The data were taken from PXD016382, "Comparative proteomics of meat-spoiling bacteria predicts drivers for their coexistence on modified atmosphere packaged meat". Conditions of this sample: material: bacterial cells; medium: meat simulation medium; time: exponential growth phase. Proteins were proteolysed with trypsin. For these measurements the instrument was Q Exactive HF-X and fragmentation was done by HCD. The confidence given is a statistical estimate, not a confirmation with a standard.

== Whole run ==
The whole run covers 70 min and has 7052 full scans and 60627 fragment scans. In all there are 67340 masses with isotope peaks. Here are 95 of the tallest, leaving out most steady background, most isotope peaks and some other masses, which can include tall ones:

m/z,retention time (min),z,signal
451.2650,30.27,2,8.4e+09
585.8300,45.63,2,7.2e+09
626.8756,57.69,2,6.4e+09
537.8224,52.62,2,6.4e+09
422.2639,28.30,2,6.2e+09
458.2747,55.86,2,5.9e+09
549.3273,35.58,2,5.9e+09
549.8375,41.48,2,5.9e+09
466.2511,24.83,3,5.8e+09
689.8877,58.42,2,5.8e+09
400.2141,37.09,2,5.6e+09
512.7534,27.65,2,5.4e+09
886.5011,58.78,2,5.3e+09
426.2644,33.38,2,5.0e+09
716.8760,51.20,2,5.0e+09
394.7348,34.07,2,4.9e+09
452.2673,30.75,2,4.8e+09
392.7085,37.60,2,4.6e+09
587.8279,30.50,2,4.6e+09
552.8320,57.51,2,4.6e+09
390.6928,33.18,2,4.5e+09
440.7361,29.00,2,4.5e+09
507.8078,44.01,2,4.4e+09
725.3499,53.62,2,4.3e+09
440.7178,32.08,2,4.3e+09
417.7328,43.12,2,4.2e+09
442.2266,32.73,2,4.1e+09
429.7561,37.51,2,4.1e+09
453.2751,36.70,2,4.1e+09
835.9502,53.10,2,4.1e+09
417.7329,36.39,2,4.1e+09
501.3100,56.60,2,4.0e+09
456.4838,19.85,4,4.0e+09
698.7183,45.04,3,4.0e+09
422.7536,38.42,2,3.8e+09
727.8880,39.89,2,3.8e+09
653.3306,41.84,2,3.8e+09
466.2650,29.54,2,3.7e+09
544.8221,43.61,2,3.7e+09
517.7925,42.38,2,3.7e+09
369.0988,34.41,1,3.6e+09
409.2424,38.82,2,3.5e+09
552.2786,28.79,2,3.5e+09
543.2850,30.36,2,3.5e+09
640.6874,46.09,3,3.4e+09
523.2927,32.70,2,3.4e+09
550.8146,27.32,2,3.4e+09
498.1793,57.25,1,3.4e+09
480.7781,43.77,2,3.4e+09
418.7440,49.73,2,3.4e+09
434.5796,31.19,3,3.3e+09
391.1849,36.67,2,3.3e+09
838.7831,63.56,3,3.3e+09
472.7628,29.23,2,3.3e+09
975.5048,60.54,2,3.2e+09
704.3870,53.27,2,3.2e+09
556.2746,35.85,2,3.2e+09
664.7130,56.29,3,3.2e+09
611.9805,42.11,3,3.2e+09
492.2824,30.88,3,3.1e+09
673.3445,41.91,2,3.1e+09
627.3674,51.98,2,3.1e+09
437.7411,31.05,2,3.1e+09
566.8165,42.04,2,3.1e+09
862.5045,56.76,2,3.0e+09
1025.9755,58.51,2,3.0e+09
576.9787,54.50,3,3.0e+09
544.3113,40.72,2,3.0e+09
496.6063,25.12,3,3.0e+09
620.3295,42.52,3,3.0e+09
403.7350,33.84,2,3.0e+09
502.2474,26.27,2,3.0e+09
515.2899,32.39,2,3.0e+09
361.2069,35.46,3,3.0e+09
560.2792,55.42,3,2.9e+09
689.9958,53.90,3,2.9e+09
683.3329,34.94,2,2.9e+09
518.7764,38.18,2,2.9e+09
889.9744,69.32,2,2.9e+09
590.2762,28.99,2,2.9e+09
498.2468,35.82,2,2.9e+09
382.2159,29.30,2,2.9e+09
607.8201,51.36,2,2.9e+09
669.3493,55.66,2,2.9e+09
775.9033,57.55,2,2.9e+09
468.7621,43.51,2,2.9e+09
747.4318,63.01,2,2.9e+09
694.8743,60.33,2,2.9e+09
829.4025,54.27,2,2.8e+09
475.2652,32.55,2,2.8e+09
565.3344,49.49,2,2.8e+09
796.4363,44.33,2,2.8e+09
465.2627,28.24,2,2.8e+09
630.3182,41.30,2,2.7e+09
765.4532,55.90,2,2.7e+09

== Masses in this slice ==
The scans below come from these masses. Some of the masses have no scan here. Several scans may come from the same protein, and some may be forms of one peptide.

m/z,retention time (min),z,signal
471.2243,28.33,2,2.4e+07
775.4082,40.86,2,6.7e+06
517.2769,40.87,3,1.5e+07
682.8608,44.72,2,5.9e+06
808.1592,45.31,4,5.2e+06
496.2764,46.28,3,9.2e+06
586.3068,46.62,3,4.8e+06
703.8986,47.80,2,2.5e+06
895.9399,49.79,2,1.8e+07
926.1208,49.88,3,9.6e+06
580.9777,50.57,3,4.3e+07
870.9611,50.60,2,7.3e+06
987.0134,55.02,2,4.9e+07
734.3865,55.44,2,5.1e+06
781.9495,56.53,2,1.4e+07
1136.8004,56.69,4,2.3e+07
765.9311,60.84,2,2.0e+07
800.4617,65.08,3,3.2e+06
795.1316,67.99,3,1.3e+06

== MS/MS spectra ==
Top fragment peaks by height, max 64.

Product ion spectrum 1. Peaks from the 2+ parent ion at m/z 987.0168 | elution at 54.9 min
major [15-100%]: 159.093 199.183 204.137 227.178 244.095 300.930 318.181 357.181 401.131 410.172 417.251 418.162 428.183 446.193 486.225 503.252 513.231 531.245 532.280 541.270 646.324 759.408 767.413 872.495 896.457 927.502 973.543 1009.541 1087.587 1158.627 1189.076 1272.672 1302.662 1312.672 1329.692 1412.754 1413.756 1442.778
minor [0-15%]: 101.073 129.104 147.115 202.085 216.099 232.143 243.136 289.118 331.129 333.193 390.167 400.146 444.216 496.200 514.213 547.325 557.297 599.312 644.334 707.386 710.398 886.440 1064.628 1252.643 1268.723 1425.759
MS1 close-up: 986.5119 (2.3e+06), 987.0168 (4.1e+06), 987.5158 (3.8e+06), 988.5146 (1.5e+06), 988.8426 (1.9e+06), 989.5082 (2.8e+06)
Peptide matches:
  SSNEILGNANTLLNDVNGK [high]
From: DUF948 domain-containing protein (KII88_01600, A0AB35FX69)
Fragment matches: 147.115 y1 +K, 204.137 y2 +G, 318.181 y3 +N, 417.251 y4 +V, 532.280 y5 +D, 646.324 y6 +N, 759.408 y7 +L, 872.495 y8 +L, 973.543 y9 +T, 1087.587 y10 +N, 1158.627 y11 +A, 1272.672 y12 +N, 1329.692 y13 +G, 1442.778 y14 +L, 289.118 b3 +SSN, 418.162 b4 +E, 531.245 b5 +I, 644.334 b6 +L, 886.440 b9 +GNA, 129.104 y1-18, 1312.672 y13-17, 1425.759 y14-17, 401.131 b4-17, 513.231 b5-18, 390.167 a4, 503.252 a5, 199.183 IL-28 internal, 202.085 SN internal, 216.099 NT internal, 227.178 IL internal, 243.136 EI internal, 244.095 NE internal, 331.129 SNE internal, 357.181 NEI internal, 444.216 SNEI internal

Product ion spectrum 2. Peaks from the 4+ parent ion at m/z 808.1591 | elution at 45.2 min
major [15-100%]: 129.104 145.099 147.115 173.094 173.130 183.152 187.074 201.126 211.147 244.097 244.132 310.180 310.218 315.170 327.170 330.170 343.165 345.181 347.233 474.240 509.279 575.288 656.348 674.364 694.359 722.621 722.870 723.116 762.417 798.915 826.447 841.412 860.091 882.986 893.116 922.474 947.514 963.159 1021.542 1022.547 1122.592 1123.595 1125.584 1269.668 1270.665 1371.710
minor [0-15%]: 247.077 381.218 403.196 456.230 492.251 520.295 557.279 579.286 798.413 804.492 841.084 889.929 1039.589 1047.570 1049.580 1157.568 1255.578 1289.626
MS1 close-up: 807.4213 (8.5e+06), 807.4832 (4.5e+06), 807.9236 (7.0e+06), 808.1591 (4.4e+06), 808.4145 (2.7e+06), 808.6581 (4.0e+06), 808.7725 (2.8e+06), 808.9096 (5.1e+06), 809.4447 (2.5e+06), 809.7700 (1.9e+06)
Peptide matches:
  DAGVPIVGPSANTSGKPSPTTAQHVWHDMSGK [low]
From: Threonylcarbamoyl-AMP synthase (KII88_08925, A0AB35G1F5), if the peptide is right
Fragment matches: 147.115 y1 +K, 841.412 y15^2, 889.929 y16^2 +P, 841.084 y24^3, 1289.626 y25^2 +G, 860.091 y25^3, 893.116 y26^3 +V, 963.159 y28^3 +PI, 187.074 b2 +DA, 244.097 b3 +G, 343.165 b4 +V, 129.104 y1-18, 1269.668 b26-18^2, 315.170 a4
Likely co-fragmented peptide: TAATFTVIDGQQAYK, 2+, precursor 807.42. Ions: 173.094 b2, 244.132 b3, 310.180 y2, 345.181 b4, 381.218 y3, 492.251 b5, 509.279 y4, 694.359 y6, 922.474 y8, 1021.542 y9, 1122.592 y10

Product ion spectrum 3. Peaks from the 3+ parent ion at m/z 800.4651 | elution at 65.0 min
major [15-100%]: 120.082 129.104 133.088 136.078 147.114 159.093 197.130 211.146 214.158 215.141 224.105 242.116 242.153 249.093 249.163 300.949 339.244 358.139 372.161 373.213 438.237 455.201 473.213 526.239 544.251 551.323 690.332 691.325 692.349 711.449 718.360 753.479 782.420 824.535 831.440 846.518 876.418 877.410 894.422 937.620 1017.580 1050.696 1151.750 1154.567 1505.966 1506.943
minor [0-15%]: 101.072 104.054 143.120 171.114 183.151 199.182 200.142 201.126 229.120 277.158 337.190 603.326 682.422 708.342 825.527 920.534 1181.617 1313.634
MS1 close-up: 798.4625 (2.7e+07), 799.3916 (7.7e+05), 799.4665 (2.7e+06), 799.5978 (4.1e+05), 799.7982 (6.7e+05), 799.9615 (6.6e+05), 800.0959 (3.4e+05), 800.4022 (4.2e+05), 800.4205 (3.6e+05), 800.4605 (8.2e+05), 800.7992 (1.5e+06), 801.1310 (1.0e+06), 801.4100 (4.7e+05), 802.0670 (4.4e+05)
Peptide matches:
  QLM[+15.9949]TAFWPGSLTIILPIKPEK [high]
From: Threonylcarbamoyl-AMP synthase (KII88_08925, A0AB35G1F5)
Fragment matches: 147.114 y1 +K, 373.213 y3 +PE, 711.449 y6 +PIK, 824.535 y7 +L, 937.620 y8 +I, 1050.696 y9 +I, 1151.750 y10 +T, 1505.966 y14, 753.479 y14^2, 846.518 y15^2 +W, 242.153 b2 +QL, 708.342 b6, 894.422 b7 +W, 129.104 y1-18, 372.161 b3-17, 473.213 b4-17, 544.251 b5-17, 690.332 b6-18, 691.325 b6-17, 876.418 b7-18, 877.410 b7-17, 101.072 a1, 214.158 a2, 183.151 LP-28 internal, 197.130 LT-18 internal, 201.126 SL internal, 211.146 LP internal, 215.141 LT internal, 224.105 PGS-18 internal, 242.116 PGS internal, 249.093 M[+15.9949]T internal, 339.244 PIK internal, 104.054 Imm-M, 120.082 Imm-F, 159.093 Imm-W

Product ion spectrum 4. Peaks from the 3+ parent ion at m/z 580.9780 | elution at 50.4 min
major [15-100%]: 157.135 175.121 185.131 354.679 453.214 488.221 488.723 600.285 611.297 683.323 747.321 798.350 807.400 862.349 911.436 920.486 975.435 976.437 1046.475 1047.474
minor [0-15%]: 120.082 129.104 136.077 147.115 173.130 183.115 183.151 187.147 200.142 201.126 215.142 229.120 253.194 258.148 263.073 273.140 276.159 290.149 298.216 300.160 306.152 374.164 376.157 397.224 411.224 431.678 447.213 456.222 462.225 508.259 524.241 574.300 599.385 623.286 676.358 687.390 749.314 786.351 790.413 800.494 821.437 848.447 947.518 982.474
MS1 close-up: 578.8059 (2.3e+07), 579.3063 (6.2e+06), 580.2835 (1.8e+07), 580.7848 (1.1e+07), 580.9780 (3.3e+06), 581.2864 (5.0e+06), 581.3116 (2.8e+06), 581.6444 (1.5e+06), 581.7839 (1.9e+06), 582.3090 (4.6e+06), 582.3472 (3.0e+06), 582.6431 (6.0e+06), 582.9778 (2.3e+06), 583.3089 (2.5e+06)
Peptide matches:
  GRPADNPLIMTIADEK [fairly high]
From: Threonylcarbamoyl-AMP synthase (KII88_08925, A0AB35G1F5)
Fragment matches: 147.115 y1 +K, 276.159 y2 +E, 462.225 y4 +AD, 676.358 y6 +TI, 807.400 y7 +M, 920.486 y8 +I, 611.297 b6, 306.152 b6^2, 354.679 b7^2 +P, 821.437 b8 +L, 411.224 b8^2, 129.104 y1-18, 258.148 y2-18, 374.164 y3-17
Likely co-fragmented peptide: LALDM[+15.9949]FYDR, 2+, precursor 580.28. Ions: 175.121 y1, 185.131 b2, 290.149 y2, 298.216 b3, 453.214 y3, 600.285 y4, 747.321 y5, 862.349 y6, 975.435 y7, 1046.475 y8

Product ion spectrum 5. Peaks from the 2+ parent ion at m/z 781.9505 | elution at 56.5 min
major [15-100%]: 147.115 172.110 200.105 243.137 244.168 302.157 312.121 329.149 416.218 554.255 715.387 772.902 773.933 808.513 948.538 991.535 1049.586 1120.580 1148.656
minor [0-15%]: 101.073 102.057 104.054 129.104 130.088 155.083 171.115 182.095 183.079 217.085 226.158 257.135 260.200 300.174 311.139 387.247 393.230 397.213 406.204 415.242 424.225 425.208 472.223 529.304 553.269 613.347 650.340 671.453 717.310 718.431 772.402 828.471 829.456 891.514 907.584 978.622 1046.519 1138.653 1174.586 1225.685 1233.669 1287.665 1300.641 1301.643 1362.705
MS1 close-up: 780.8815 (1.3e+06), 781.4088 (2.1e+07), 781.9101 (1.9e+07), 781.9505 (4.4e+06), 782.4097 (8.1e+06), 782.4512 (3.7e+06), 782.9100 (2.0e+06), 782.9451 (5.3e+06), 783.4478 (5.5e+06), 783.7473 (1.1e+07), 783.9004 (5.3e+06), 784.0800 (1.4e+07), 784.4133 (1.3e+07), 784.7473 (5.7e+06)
Peptide matches:
  VAMIVTGGLQTVAFR [high]
From: Threonylcarbamoyl-AMP synthase (KII88_08925, A0AB35G1F5)
Fragment matches: 393.230 y3 +AFR, 891.514 y8, 948.538 y9 +G, 1049.586 y10 +T, 1148.656 y11 +V, 171.115 b2 +VA, 302.157 b3 +M, 415.242 b4 +I, 387.247 a4, 101.073 Imm-Q, 104.054 Imm-M
Likely co-fragmented peptide: QAELEYIWIGDPK, 2+, precursor 781.41. Ions: 147.115 y1, 200.105 b2, 244.168 y2, 329.149 b3, 416.218 y4, 529.304 y5, 715.387 y6, 828.471 y7, 991.535 y8, 1120.580 y9, 1233.669 y10, 1362.705 y11

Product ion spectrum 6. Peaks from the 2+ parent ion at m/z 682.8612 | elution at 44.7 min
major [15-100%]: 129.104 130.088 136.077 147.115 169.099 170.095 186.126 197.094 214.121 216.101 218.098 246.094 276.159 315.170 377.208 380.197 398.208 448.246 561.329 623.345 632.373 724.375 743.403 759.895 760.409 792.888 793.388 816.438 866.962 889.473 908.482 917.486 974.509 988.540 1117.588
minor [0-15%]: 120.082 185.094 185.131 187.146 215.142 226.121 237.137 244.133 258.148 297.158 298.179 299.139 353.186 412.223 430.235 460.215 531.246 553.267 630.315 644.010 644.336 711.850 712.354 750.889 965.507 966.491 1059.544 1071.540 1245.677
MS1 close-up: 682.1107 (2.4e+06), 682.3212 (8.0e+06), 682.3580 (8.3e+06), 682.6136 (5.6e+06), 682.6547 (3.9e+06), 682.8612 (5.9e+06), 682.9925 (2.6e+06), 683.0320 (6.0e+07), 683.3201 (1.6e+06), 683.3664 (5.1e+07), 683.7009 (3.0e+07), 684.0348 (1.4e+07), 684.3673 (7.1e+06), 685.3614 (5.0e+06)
Peptide matches:
  TQRYAPEKNEK as its M+1 isotope [low]
From: Tyrosine recombinase XerS (xerS, A0A1Z5AX60, Carnobacterium maltaromaticum), if the peptide is right
Fragment matches: 147.115 y1 +K, 276.159 y2 +E, 974.509 b8, 129.104 y1-18, 130.088 y1-17, 258.148 y2-18, 630.315 y5-17, 315.170 y5-18^2, 1071.540 b9-17, 136.077 Imm-Y

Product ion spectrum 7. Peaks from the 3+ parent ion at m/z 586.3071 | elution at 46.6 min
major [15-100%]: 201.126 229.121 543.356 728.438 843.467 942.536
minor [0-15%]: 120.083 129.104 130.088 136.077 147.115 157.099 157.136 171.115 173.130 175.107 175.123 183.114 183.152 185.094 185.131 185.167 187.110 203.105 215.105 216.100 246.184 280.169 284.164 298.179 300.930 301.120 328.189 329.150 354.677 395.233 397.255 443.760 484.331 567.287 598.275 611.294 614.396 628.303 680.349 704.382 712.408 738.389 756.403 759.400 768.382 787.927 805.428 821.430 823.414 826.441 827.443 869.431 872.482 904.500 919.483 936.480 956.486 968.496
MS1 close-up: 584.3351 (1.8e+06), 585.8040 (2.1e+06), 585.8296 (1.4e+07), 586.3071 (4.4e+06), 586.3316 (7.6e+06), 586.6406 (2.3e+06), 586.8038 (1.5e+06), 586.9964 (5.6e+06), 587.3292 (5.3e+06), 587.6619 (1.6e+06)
Against scan 4, the neutral mass is about 15.99 Da heavier. Recurring here: scan 4's b6, b7^2, b8 and y1. Moved by the same mass: scan 4's y8 to 936.480.
Peptide matches:
  GRPADNPLIM[+15.9949]TIADEK [fairly high]
From: Threonylcarbamoyl-AMP synthase (KII88_08925, A0AB35G1F5)
Fragment matches: 147.115 y1 +K, 936.480 y8, 611.294 b6, 354.677 b7^2 +P, 821.430 b8 +L, 129.104 y1-18, 130.088 y1-17, 872.482 y8-64
Likely co-fragmented peptide: DLVDNAPSIVK, 2+, precursor 585.83. Ions: 229.121 b2, 246.184 y2, 328.189 b3, 543.356 y5, 614.396 y6, 628.303 b6, 728.438 y7, 843.467 y8, 942.536 y9

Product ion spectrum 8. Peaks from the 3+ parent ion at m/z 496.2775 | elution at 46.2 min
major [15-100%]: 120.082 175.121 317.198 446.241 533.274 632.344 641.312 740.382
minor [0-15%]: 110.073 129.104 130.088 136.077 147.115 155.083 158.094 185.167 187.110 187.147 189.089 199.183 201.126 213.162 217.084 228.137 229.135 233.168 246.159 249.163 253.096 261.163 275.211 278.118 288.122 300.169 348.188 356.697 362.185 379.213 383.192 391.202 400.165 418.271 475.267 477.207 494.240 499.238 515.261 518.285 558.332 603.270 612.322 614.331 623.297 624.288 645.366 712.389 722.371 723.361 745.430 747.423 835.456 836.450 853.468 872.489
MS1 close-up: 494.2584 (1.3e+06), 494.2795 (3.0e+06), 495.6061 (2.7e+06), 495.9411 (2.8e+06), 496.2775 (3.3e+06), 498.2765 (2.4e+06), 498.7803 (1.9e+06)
Peptide matches:
  QLHDFVLVSEAAR as its M+2 isotope [high]
From: Threonylcarbamoyl-AMP synthase (KII88_08925, A0AB35G1F5)
Fragment matches: 175.121 y1 +R, 246.159 y2 +A, 317.198 y3 +A, 446.241 y4 +E, 533.274 y5 +S, 632.344 y6 +V, 745.430 y7 +L, 379.213 b3 +QLH, 494.240 b4 +D, 641.312 b5 +F, 740.382 b6 +V, 853.468 b7 +L, 158.094 y1-17, 229.135 y2-17, 300.169 y3-17, 515.261 y5-18, 614.331 y6-18, 362.185 b3-17, 623.297 b5-18, 624.288 b5-17, 722.371 b6-18, 723.361 b6-17, 835.456 b7-18, 712.389 a6, 185.167 VL-28 internal, 187.110 VS internal, 189.089 SE-28 internal, 213.162 VL internal, 217.084 SE internal, 253.096 HD internal, 288.122 SEA internal, 400.165 HDF internal, 499.238 HDFV internal, 110.073 Imm-H, 120.082 Imm-F

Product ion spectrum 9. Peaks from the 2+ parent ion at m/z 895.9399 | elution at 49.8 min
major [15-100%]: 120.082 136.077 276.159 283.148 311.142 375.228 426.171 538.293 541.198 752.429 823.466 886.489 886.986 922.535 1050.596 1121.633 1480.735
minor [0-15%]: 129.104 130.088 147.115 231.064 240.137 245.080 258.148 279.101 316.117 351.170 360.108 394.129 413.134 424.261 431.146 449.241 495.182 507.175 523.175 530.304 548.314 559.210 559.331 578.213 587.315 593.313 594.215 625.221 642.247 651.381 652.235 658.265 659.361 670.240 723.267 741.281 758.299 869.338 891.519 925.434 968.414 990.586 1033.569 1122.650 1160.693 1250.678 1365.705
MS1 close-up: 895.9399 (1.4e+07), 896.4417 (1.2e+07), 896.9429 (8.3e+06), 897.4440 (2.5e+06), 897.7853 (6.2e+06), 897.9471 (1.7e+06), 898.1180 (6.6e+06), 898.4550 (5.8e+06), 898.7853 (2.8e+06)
Peptide matches:
  FYDDEAQVATIYVEK [high]
From: a variant or close relative of Threonylcarbamoyl-AMP synthase (KII88_08925, A0AB35G1F5)
Fragment matches: 147.115 y1 +K, 276.159 y2 +E, 375.228 y3 +V, 538.293 y4 +Y, 651.381 y5 +I, 752.429 y6 +T, 823.466 y7 +A, 922.535 y8 +V, 1050.596 y9 +Q, 1121.633 y10 +A, 1250.678 y11 +E, 1365.705 y12 +D, 1480.735 y13 +D, 311.142 b2 +FY, 426.171 b3 +D, 541.198 b4 +D, 670.240 b5 +E, 741.281 b6 +A, 869.338 b7 +Q, 968.414 b8 +V, 129.104 y1-18, 130.088 y1-17, 258.148 y2-18, 1033.569 y9-17, 652.235 b5-18, 723.267 b6-18, 283.148 a2, 642.247 a5, 231.064 DD internal, 245.080 DE internal, 279.101 YD internal, 316.117 DEA internal, 360.108 DDE internal, 394.129 YDD internal, 431.146 DDEA internal, 449.241 ATIY internal, 523.175 YDDE internal, 120.082 Imm-F, 136.077 Imm-Y

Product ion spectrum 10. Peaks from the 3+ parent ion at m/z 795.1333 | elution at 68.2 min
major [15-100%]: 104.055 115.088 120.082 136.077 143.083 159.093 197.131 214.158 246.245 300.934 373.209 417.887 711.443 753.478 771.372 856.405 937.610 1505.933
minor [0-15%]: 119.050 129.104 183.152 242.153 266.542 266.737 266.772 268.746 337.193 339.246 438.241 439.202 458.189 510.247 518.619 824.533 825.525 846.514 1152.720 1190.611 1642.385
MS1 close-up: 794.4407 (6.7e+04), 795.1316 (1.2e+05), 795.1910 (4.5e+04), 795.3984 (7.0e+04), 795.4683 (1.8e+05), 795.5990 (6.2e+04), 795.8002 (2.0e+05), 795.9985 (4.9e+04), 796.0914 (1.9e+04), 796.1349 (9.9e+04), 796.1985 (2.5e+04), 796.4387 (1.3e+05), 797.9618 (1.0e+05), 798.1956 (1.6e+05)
Relative to scan 3, the neutral mass is about 16.00 Da lighter. Recurring here: scan 3's b2, y3, y6, y7, y8, y14^2 and y15^2.
Peptide matches:
  QLMTAFWPGSLTIILPIKPEK [fairly high]
From: Threonylcarbamoyl-AMP synthase (KII88_08925, A0AB35G1F5)
Fragment matches: 373.209 y3 +PEK, 711.443 y6 +PIK, 824.533 y7 +L, 937.610 y8 +I, 1505.933 y14, 753.478 y14^2, 846.514 y15^2 +W, 242.153 b2 +QL, 129.104 y1-18, 214.158 a2, 104.055 Imm-M, 120.082 Imm-F, 159.093 Imm-W

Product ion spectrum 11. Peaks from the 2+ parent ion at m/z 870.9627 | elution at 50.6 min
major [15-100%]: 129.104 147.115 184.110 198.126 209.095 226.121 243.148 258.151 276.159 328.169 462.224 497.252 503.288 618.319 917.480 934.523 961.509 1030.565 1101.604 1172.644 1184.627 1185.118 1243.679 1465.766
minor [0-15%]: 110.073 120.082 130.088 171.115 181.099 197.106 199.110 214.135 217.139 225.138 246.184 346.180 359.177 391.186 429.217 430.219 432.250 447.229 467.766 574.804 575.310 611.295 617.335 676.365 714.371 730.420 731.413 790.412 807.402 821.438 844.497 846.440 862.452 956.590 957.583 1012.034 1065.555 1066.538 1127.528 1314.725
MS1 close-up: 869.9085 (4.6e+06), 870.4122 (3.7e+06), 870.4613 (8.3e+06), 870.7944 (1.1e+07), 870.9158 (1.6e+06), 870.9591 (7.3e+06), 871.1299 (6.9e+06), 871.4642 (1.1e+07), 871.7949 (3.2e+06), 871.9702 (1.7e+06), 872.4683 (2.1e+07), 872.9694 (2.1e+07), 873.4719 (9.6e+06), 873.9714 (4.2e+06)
The same neutral mass as scan 4, in a different charge state and at about the same time. The peaks in common include scan 4's b6, b8, y1, y2, y4, y6 and y7.
Peptide matches:
  GRPADNPLIMTIADEK [high]
From: Threonylcarbamoyl-AMP synthase (KII88_08925, A0AB35G1F5)
Fragment matches: 147.115 y1 +K, 276.159 y2 +E, 391.186 y3 +D, 462.224 y4 +A, 575.310 y5 +I, 676.365 y6 +T, 807.402 y7 +M, 214.135 b2 +GR, 497.252 b5 +PAD, 611.295 b6 +N, 821.438 b8 +PL, 934.523 b9 +I, 467.766 b9^2, 1065.555 b10 +M, 1465.766 b14, 129.104 y1-18, 130.088 y1-17, 258.151 y2-18, 197.106 b2-17, 574.804 b11-18^2, 862.452 prec-17^2, 346.180 IMT internal

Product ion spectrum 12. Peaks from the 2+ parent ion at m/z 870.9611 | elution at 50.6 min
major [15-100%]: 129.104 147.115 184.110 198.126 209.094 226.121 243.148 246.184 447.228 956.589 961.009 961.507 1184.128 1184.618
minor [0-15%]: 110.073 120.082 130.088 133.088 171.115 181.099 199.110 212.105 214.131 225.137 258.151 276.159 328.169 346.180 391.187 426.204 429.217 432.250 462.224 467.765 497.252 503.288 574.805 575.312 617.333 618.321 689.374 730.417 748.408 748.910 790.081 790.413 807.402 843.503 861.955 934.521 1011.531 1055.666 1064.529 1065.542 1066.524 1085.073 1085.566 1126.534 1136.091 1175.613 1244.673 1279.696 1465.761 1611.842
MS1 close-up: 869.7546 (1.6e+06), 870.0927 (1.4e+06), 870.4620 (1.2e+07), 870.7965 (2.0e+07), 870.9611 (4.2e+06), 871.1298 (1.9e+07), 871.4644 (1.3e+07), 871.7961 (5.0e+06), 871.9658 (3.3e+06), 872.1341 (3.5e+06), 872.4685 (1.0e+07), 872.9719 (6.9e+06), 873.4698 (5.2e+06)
Same precursor as scan 11 and at about the same time. Recurring here: scan 11's b9^2, b14, y1, y2, y3, y4, y5 and y7.
Peptide matches:
  GRPADNPLIMTIADEK [high]
From: Threonylcarbamoyl-AMP synthase (KII88_08925, A0AB35G1F5)
Fragment matches: 147.115 y1 +K, 276.159 y2 +E, 391.187 y3 +D, 462.224 y4 +A, 575.312 y5 +I, 807.402 y7 +MT, 1244.673 y11, 214.131 b2 +GR, 497.252 b5 +PAD, 934.521 b9, 467.765 b9^2, 1279.696 b12 +MTI, 1465.761 b14 +AD, 129.104 y1-18, 130.088 y1-17, 258.151 y2-18, 574.805 b11-18^2, 861.955 prec-18^2

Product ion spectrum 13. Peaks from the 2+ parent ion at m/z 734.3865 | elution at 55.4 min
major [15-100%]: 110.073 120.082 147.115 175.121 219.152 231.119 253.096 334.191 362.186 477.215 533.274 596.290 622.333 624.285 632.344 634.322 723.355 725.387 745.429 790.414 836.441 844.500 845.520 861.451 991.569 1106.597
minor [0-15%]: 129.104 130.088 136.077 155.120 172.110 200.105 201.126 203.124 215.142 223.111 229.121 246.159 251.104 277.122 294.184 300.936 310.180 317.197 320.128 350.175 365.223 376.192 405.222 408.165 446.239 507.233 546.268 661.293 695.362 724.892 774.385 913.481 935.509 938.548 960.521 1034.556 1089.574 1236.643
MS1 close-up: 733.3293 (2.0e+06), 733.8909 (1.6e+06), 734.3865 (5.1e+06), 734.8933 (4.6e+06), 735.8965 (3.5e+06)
Peptide matches:
  [-17.0265]-QLHDFVLVSEAAR [fairly high]
From: Threonylcarbamoyl-AMP synthase (KII88_08925, A0AB35G1F5)
Fragment matches: 175.121 y1 +R, 246.159 y2 +A, 317.197 y3 +A, 446.239 y4 +E, 533.274 y5 +S, 632.344 y6 +V, 745.429 y7 +L, 844.500 y8 +V, 991.569 y9 +F, 1106.597 y10 +D, 622.333 y11^2 +H, 362.186 b3 +[-17.0265]-QLH, 477.215 b4 +D, 624.285 b5 +F, 723.355 b6 +V, 836.441 b7 +L, 935.509 b8 +V, 1089.574 y10-17, 334.191 a3, 596.290 a5, 695.362 a6, 725.387 prec-18^2, 253.096 HD internal, 110.073 Imm-H, 120.082 Imm-F

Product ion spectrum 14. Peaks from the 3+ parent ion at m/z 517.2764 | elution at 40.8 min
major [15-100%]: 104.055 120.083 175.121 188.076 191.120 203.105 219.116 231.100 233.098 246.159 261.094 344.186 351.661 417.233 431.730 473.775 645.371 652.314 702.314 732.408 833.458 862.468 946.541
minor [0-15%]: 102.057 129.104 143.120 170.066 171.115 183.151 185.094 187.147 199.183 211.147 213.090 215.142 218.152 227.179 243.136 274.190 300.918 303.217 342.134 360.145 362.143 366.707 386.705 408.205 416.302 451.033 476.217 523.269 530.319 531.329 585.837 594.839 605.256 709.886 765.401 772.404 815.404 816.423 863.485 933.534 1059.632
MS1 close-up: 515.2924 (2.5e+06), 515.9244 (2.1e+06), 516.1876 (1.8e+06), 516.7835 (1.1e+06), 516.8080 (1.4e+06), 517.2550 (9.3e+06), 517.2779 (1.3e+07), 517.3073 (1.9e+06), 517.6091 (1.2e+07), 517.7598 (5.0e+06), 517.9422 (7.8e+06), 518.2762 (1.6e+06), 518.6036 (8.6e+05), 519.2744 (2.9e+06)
Peptide matches:
  METELLTSNDIKR [high]
From: Threonylcarbamoyl-AMP synthase (KII88_08925, A0AB35G1F5)
Fragment matches: 175.121 y1 +R, 303.217 y2 +K, 416.302 y3 +I, 531.329 y4 +D, 645.371 y5 +N, 732.408 y6 +S, 366.707 y6^2, 833.458 y7 +T, 417.233 y7^2, 946.541 y8 +L, 473.775 y8^2, 1059.632 y9 +L, 530.319 y9^2, 594.839 y10^2 +E, 709.886 y12^2 +ET, 261.094 b2 +ME, 362.143 b3 +T, 816.423 y7-17, 585.837 y10-18^2, 233.098 a2, 342.134 ETE-18 internal, 344.186 TEL internal, 360.145 ETE internal, 102.057 Imm-E, 104.055 Imm-M
Likely co-fragmented peptide: FAIPEDDAR, 2+, precursor 517.26. Ions: 219.116 b2, 246.159 y2, 476.217 y4, 605.256 y5, 702.314 y6, 815.404 y7

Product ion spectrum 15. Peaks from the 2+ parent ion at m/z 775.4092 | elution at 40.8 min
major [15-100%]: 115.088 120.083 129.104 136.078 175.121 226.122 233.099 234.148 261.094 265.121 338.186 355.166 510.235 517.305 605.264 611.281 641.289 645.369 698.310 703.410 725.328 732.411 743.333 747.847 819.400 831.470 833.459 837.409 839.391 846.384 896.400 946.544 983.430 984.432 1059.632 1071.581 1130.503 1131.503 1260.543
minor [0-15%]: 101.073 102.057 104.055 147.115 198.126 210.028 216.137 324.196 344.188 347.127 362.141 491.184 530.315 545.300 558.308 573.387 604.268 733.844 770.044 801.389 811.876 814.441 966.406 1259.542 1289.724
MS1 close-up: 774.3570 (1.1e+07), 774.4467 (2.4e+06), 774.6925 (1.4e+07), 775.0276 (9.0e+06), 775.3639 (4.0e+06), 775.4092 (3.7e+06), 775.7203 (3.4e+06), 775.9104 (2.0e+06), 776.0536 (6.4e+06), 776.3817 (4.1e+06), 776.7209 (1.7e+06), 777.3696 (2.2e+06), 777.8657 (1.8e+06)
Same neutral mass as scan 14, at another charge and at about the same time. The peaks in common include scan 14's b3, y1, y5, y6, y7, y8, y9 and y9^2.
Peptide matches:
  METELLTSNDIKR [high]
From: Threonylcarbamoyl-AMP synthase (KII88_08925, A0AB35G1F5)
Fragment matches: 175.121 y1 +R, 645.369 y5, 732.411 y6 +S, 833.459 y7 +T, 946.544 y8 +L, 1059.632 y9 +L, 530.315 y9^2, 1289.724 y11 +TE, 261.094 b2 +ME, 362.141 b3 +T, 491.184 b4 +E, 604.268 b5 +L, 233.099 a2, 344.188 TEL internal, 102.057 Imm-E, 104.055 Imm-M

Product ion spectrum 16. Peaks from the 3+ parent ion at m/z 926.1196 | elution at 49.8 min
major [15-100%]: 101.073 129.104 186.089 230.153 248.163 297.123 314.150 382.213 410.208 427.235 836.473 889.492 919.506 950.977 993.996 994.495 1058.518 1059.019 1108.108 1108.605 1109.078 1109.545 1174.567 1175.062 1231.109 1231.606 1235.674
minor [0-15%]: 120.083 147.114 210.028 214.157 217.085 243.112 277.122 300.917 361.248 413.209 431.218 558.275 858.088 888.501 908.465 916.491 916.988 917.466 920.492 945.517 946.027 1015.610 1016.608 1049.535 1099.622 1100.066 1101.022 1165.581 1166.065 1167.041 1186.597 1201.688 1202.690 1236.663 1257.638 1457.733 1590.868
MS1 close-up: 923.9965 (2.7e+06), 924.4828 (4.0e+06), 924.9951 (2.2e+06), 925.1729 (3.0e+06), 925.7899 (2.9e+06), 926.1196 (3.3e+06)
Peptide matches: unidentified

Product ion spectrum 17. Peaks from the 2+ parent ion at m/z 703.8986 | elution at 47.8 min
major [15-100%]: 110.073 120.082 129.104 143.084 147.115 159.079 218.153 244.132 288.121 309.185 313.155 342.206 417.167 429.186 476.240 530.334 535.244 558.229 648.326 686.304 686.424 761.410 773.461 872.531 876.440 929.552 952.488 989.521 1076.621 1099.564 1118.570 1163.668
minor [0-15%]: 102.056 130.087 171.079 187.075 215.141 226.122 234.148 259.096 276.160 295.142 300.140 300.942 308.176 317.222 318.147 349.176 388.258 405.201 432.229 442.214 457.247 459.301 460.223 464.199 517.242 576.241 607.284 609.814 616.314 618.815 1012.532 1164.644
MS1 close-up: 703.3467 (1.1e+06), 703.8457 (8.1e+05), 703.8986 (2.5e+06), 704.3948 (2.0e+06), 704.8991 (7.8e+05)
Peptide matches:
  AATSFGVSGVAAAVAK [fairly high]
From: DUF948 domain-containing protein (KII88_01600, A0AB35FX69)
Fragment matches: 147.115 y1 +K, 218.153 y2 +A, 317.222 y3 +V, 388.258 y4 +A, 459.301 y5 +A, 530.334 y6 +A, 686.424 y8 +GV, 773.461 y9 +S, 872.531 y10 +V, 929.552 y11 +G, 1076.621 y12 +F, 1163.668 y13 +S, 143.084 b2 +AA, 244.132 b3 +T, 129.104 y1-18, 130.087 y1-17, 226.122 b3-18, 313.155 b4-18, 460.223 b5-18, 517.242 b6-18, 616.314 b7-18, 120.082 Imm-F
Likely co-fragmented peptide: TGEEIDLIADDSK, 2+, precursor 703.35. Ions: 159.079 b2, 234.148 y2, 288.121 b3, 349.176 y3, 417.167 b4, 535.244 y5, 648.326 y6, 761.410 y7, 876.440 y8, 989.521 y9, 1118.570 y10

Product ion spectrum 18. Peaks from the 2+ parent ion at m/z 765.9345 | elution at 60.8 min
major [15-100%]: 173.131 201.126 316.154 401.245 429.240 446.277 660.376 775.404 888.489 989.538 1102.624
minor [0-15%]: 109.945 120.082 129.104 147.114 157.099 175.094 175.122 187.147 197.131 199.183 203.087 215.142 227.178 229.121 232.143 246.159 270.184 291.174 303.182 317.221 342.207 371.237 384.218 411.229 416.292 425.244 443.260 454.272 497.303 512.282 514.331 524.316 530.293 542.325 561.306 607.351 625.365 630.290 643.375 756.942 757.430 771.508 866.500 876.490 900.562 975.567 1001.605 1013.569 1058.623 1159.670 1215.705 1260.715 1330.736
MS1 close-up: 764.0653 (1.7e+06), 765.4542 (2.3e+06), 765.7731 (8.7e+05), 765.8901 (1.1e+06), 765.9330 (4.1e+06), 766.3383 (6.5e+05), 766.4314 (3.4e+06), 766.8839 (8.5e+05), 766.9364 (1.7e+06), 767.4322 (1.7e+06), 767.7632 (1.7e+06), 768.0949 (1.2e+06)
Peptide matches:
  SLDIITLDVDSIAR [high]
From: DUF948 domain-containing protein (KII88_01600, A0AB35FX69)
Fragment matches: 175.122 y1 +R, 246.159 y2 +A, 446.277 y4 +SI, 561.306 y5 +D, 660.376 y6 +V, 775.404 y7 +D, 888.489 y8 +L, 989.538 y9 +T, 1102.624 y10 +I, 1215.705 y11 +I, 1330.736 y12 +D, 201.126 b2 +SL, 316.154 b3 +D, 429.240 b4 +I, 542.325 b5 +I, 643.375 b6 +T, 411.229 b4-18, 524.316 b5-18, 625.365 b6-18, 173.131 a2, 401.245 a4, 514.331 a5, 187.147 IT-28 internal, 197.131 IT-18 internal, 199.183 II-28 internal, 215.142 IT internal, 227.178 II internal, 229.121 LD internal, 342.207 LDI internal
Likely co-fragmented peptide: GVLTTGTEIEIVGLK, 2+, precursor 765.45. Ions: 147.114 y1, 157.099 b2, 270.184 b3, 317.221 y3, 416.292 y4, 771.508 y7, 1001.605 y9, 1058.623 y10, 1159.670 y11, 1260.715 y12

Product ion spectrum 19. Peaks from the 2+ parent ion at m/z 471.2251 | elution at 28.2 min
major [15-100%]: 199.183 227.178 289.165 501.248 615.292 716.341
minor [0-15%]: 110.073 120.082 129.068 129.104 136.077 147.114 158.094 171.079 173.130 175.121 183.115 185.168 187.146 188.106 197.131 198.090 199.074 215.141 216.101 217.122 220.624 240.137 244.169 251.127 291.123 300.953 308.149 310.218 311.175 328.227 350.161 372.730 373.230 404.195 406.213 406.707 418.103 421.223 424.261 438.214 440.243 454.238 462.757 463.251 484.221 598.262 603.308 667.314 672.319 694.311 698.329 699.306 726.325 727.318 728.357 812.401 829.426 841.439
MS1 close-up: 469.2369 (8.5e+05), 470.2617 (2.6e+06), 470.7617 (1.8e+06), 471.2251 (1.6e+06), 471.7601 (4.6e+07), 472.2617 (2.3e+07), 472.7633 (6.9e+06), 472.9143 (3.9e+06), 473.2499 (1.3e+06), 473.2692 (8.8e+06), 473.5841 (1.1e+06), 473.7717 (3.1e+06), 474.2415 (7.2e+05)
Peptide matches: unknown

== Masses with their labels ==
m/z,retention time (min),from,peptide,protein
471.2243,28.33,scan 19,not assigned,-
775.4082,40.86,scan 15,METELLTSNDIKR,Threonylcarbamoyl-AMP synthase (A0AB35G1F5)
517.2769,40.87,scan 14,METELLTSNDIKR,Threonylcarbamoyl-AMP synthase (A0AB35G1F5)
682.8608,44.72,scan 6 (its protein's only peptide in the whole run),TQRYAPEKNEK as its M+1 isotope (only a guess),"xerS, if the peptide is right (rests on one peptide)"
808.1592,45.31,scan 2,DAGVPIVGPSANTSGKPSPTTAQHVWHDMSGK (uncertain),"Threonylcarbamoyl-AMP synthase (A0AB35G1F5), if the peptide is right"
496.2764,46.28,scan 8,QLHDFVLVSEAAR as its M+2 isotope,Threonylcarbamoyl-AMP synthase (A0AB35G1F5)
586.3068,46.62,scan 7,GRPADNPLIM[+15.9949]TIADEK,Threonylcarbamoyl-AMP synthase (A0AB35G1F5)
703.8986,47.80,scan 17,AATSFGVSGVAAAVAK,DUF948 domain-containing protein (A0AB35FX69)
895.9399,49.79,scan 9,FYDDEAQVATIYVEK,a variant or close relative of Threonylcarbamoyl-AMP synthase (A0AB35G1F5)
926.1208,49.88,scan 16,not assigned,-
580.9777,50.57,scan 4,GRPADNPLIMTIADEK,Threonylcarbamoyl-AMP synthase (A0AB35G1F5)
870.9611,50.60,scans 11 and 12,GRPADNPLIMTIADEK,Threonylcarbamoyl-AMP synthase (A0AB35G1F5)
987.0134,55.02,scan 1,SSNEILGNANTLLNDVNGK,DUF948 domain-containing protein (A0AB35FX69)
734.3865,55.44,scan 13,[-17.0265]-QLHDFVLVSEAAR,Threonylcarbamoyl-AMP synthase (A0AB35G1F5)
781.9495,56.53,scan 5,VAMIVTGGLQTVAFR,Threonylcarbamoyl-AMP synthase (A0AB35G1F5)
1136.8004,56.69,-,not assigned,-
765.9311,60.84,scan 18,SLDIITLDVDSIAR,DUF948 domain-containing protein (A0AB35FX69)
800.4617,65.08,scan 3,QLM[+15.9949]TAFWPGSLTIILPIKPEK,Threonylcarbamoyl-AMP synthase (A0AB35G1F5)
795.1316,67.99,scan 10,QLMTAFWPGSLTIILPIKPEK,Threonylcarbamoyl-AMP synthase (A0AB35G1F5)

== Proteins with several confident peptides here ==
- Scans 1, 17 and 18: 3 peptides of DUF948 domain-containing protein (KII88_01600, A0AB35FX69). These scans cover residues 32-64 and 101-116 of its 137 residues.
- Scans 3, 4, 5, 7, 8, 9, 10, 11, 12, 13, 14 and 15: 6 peptides of Threonylcarbamoyl-AMP synthase (KII88_08925, A0AB35G1F5) or of its close relatives. Scan 2 may belong here too.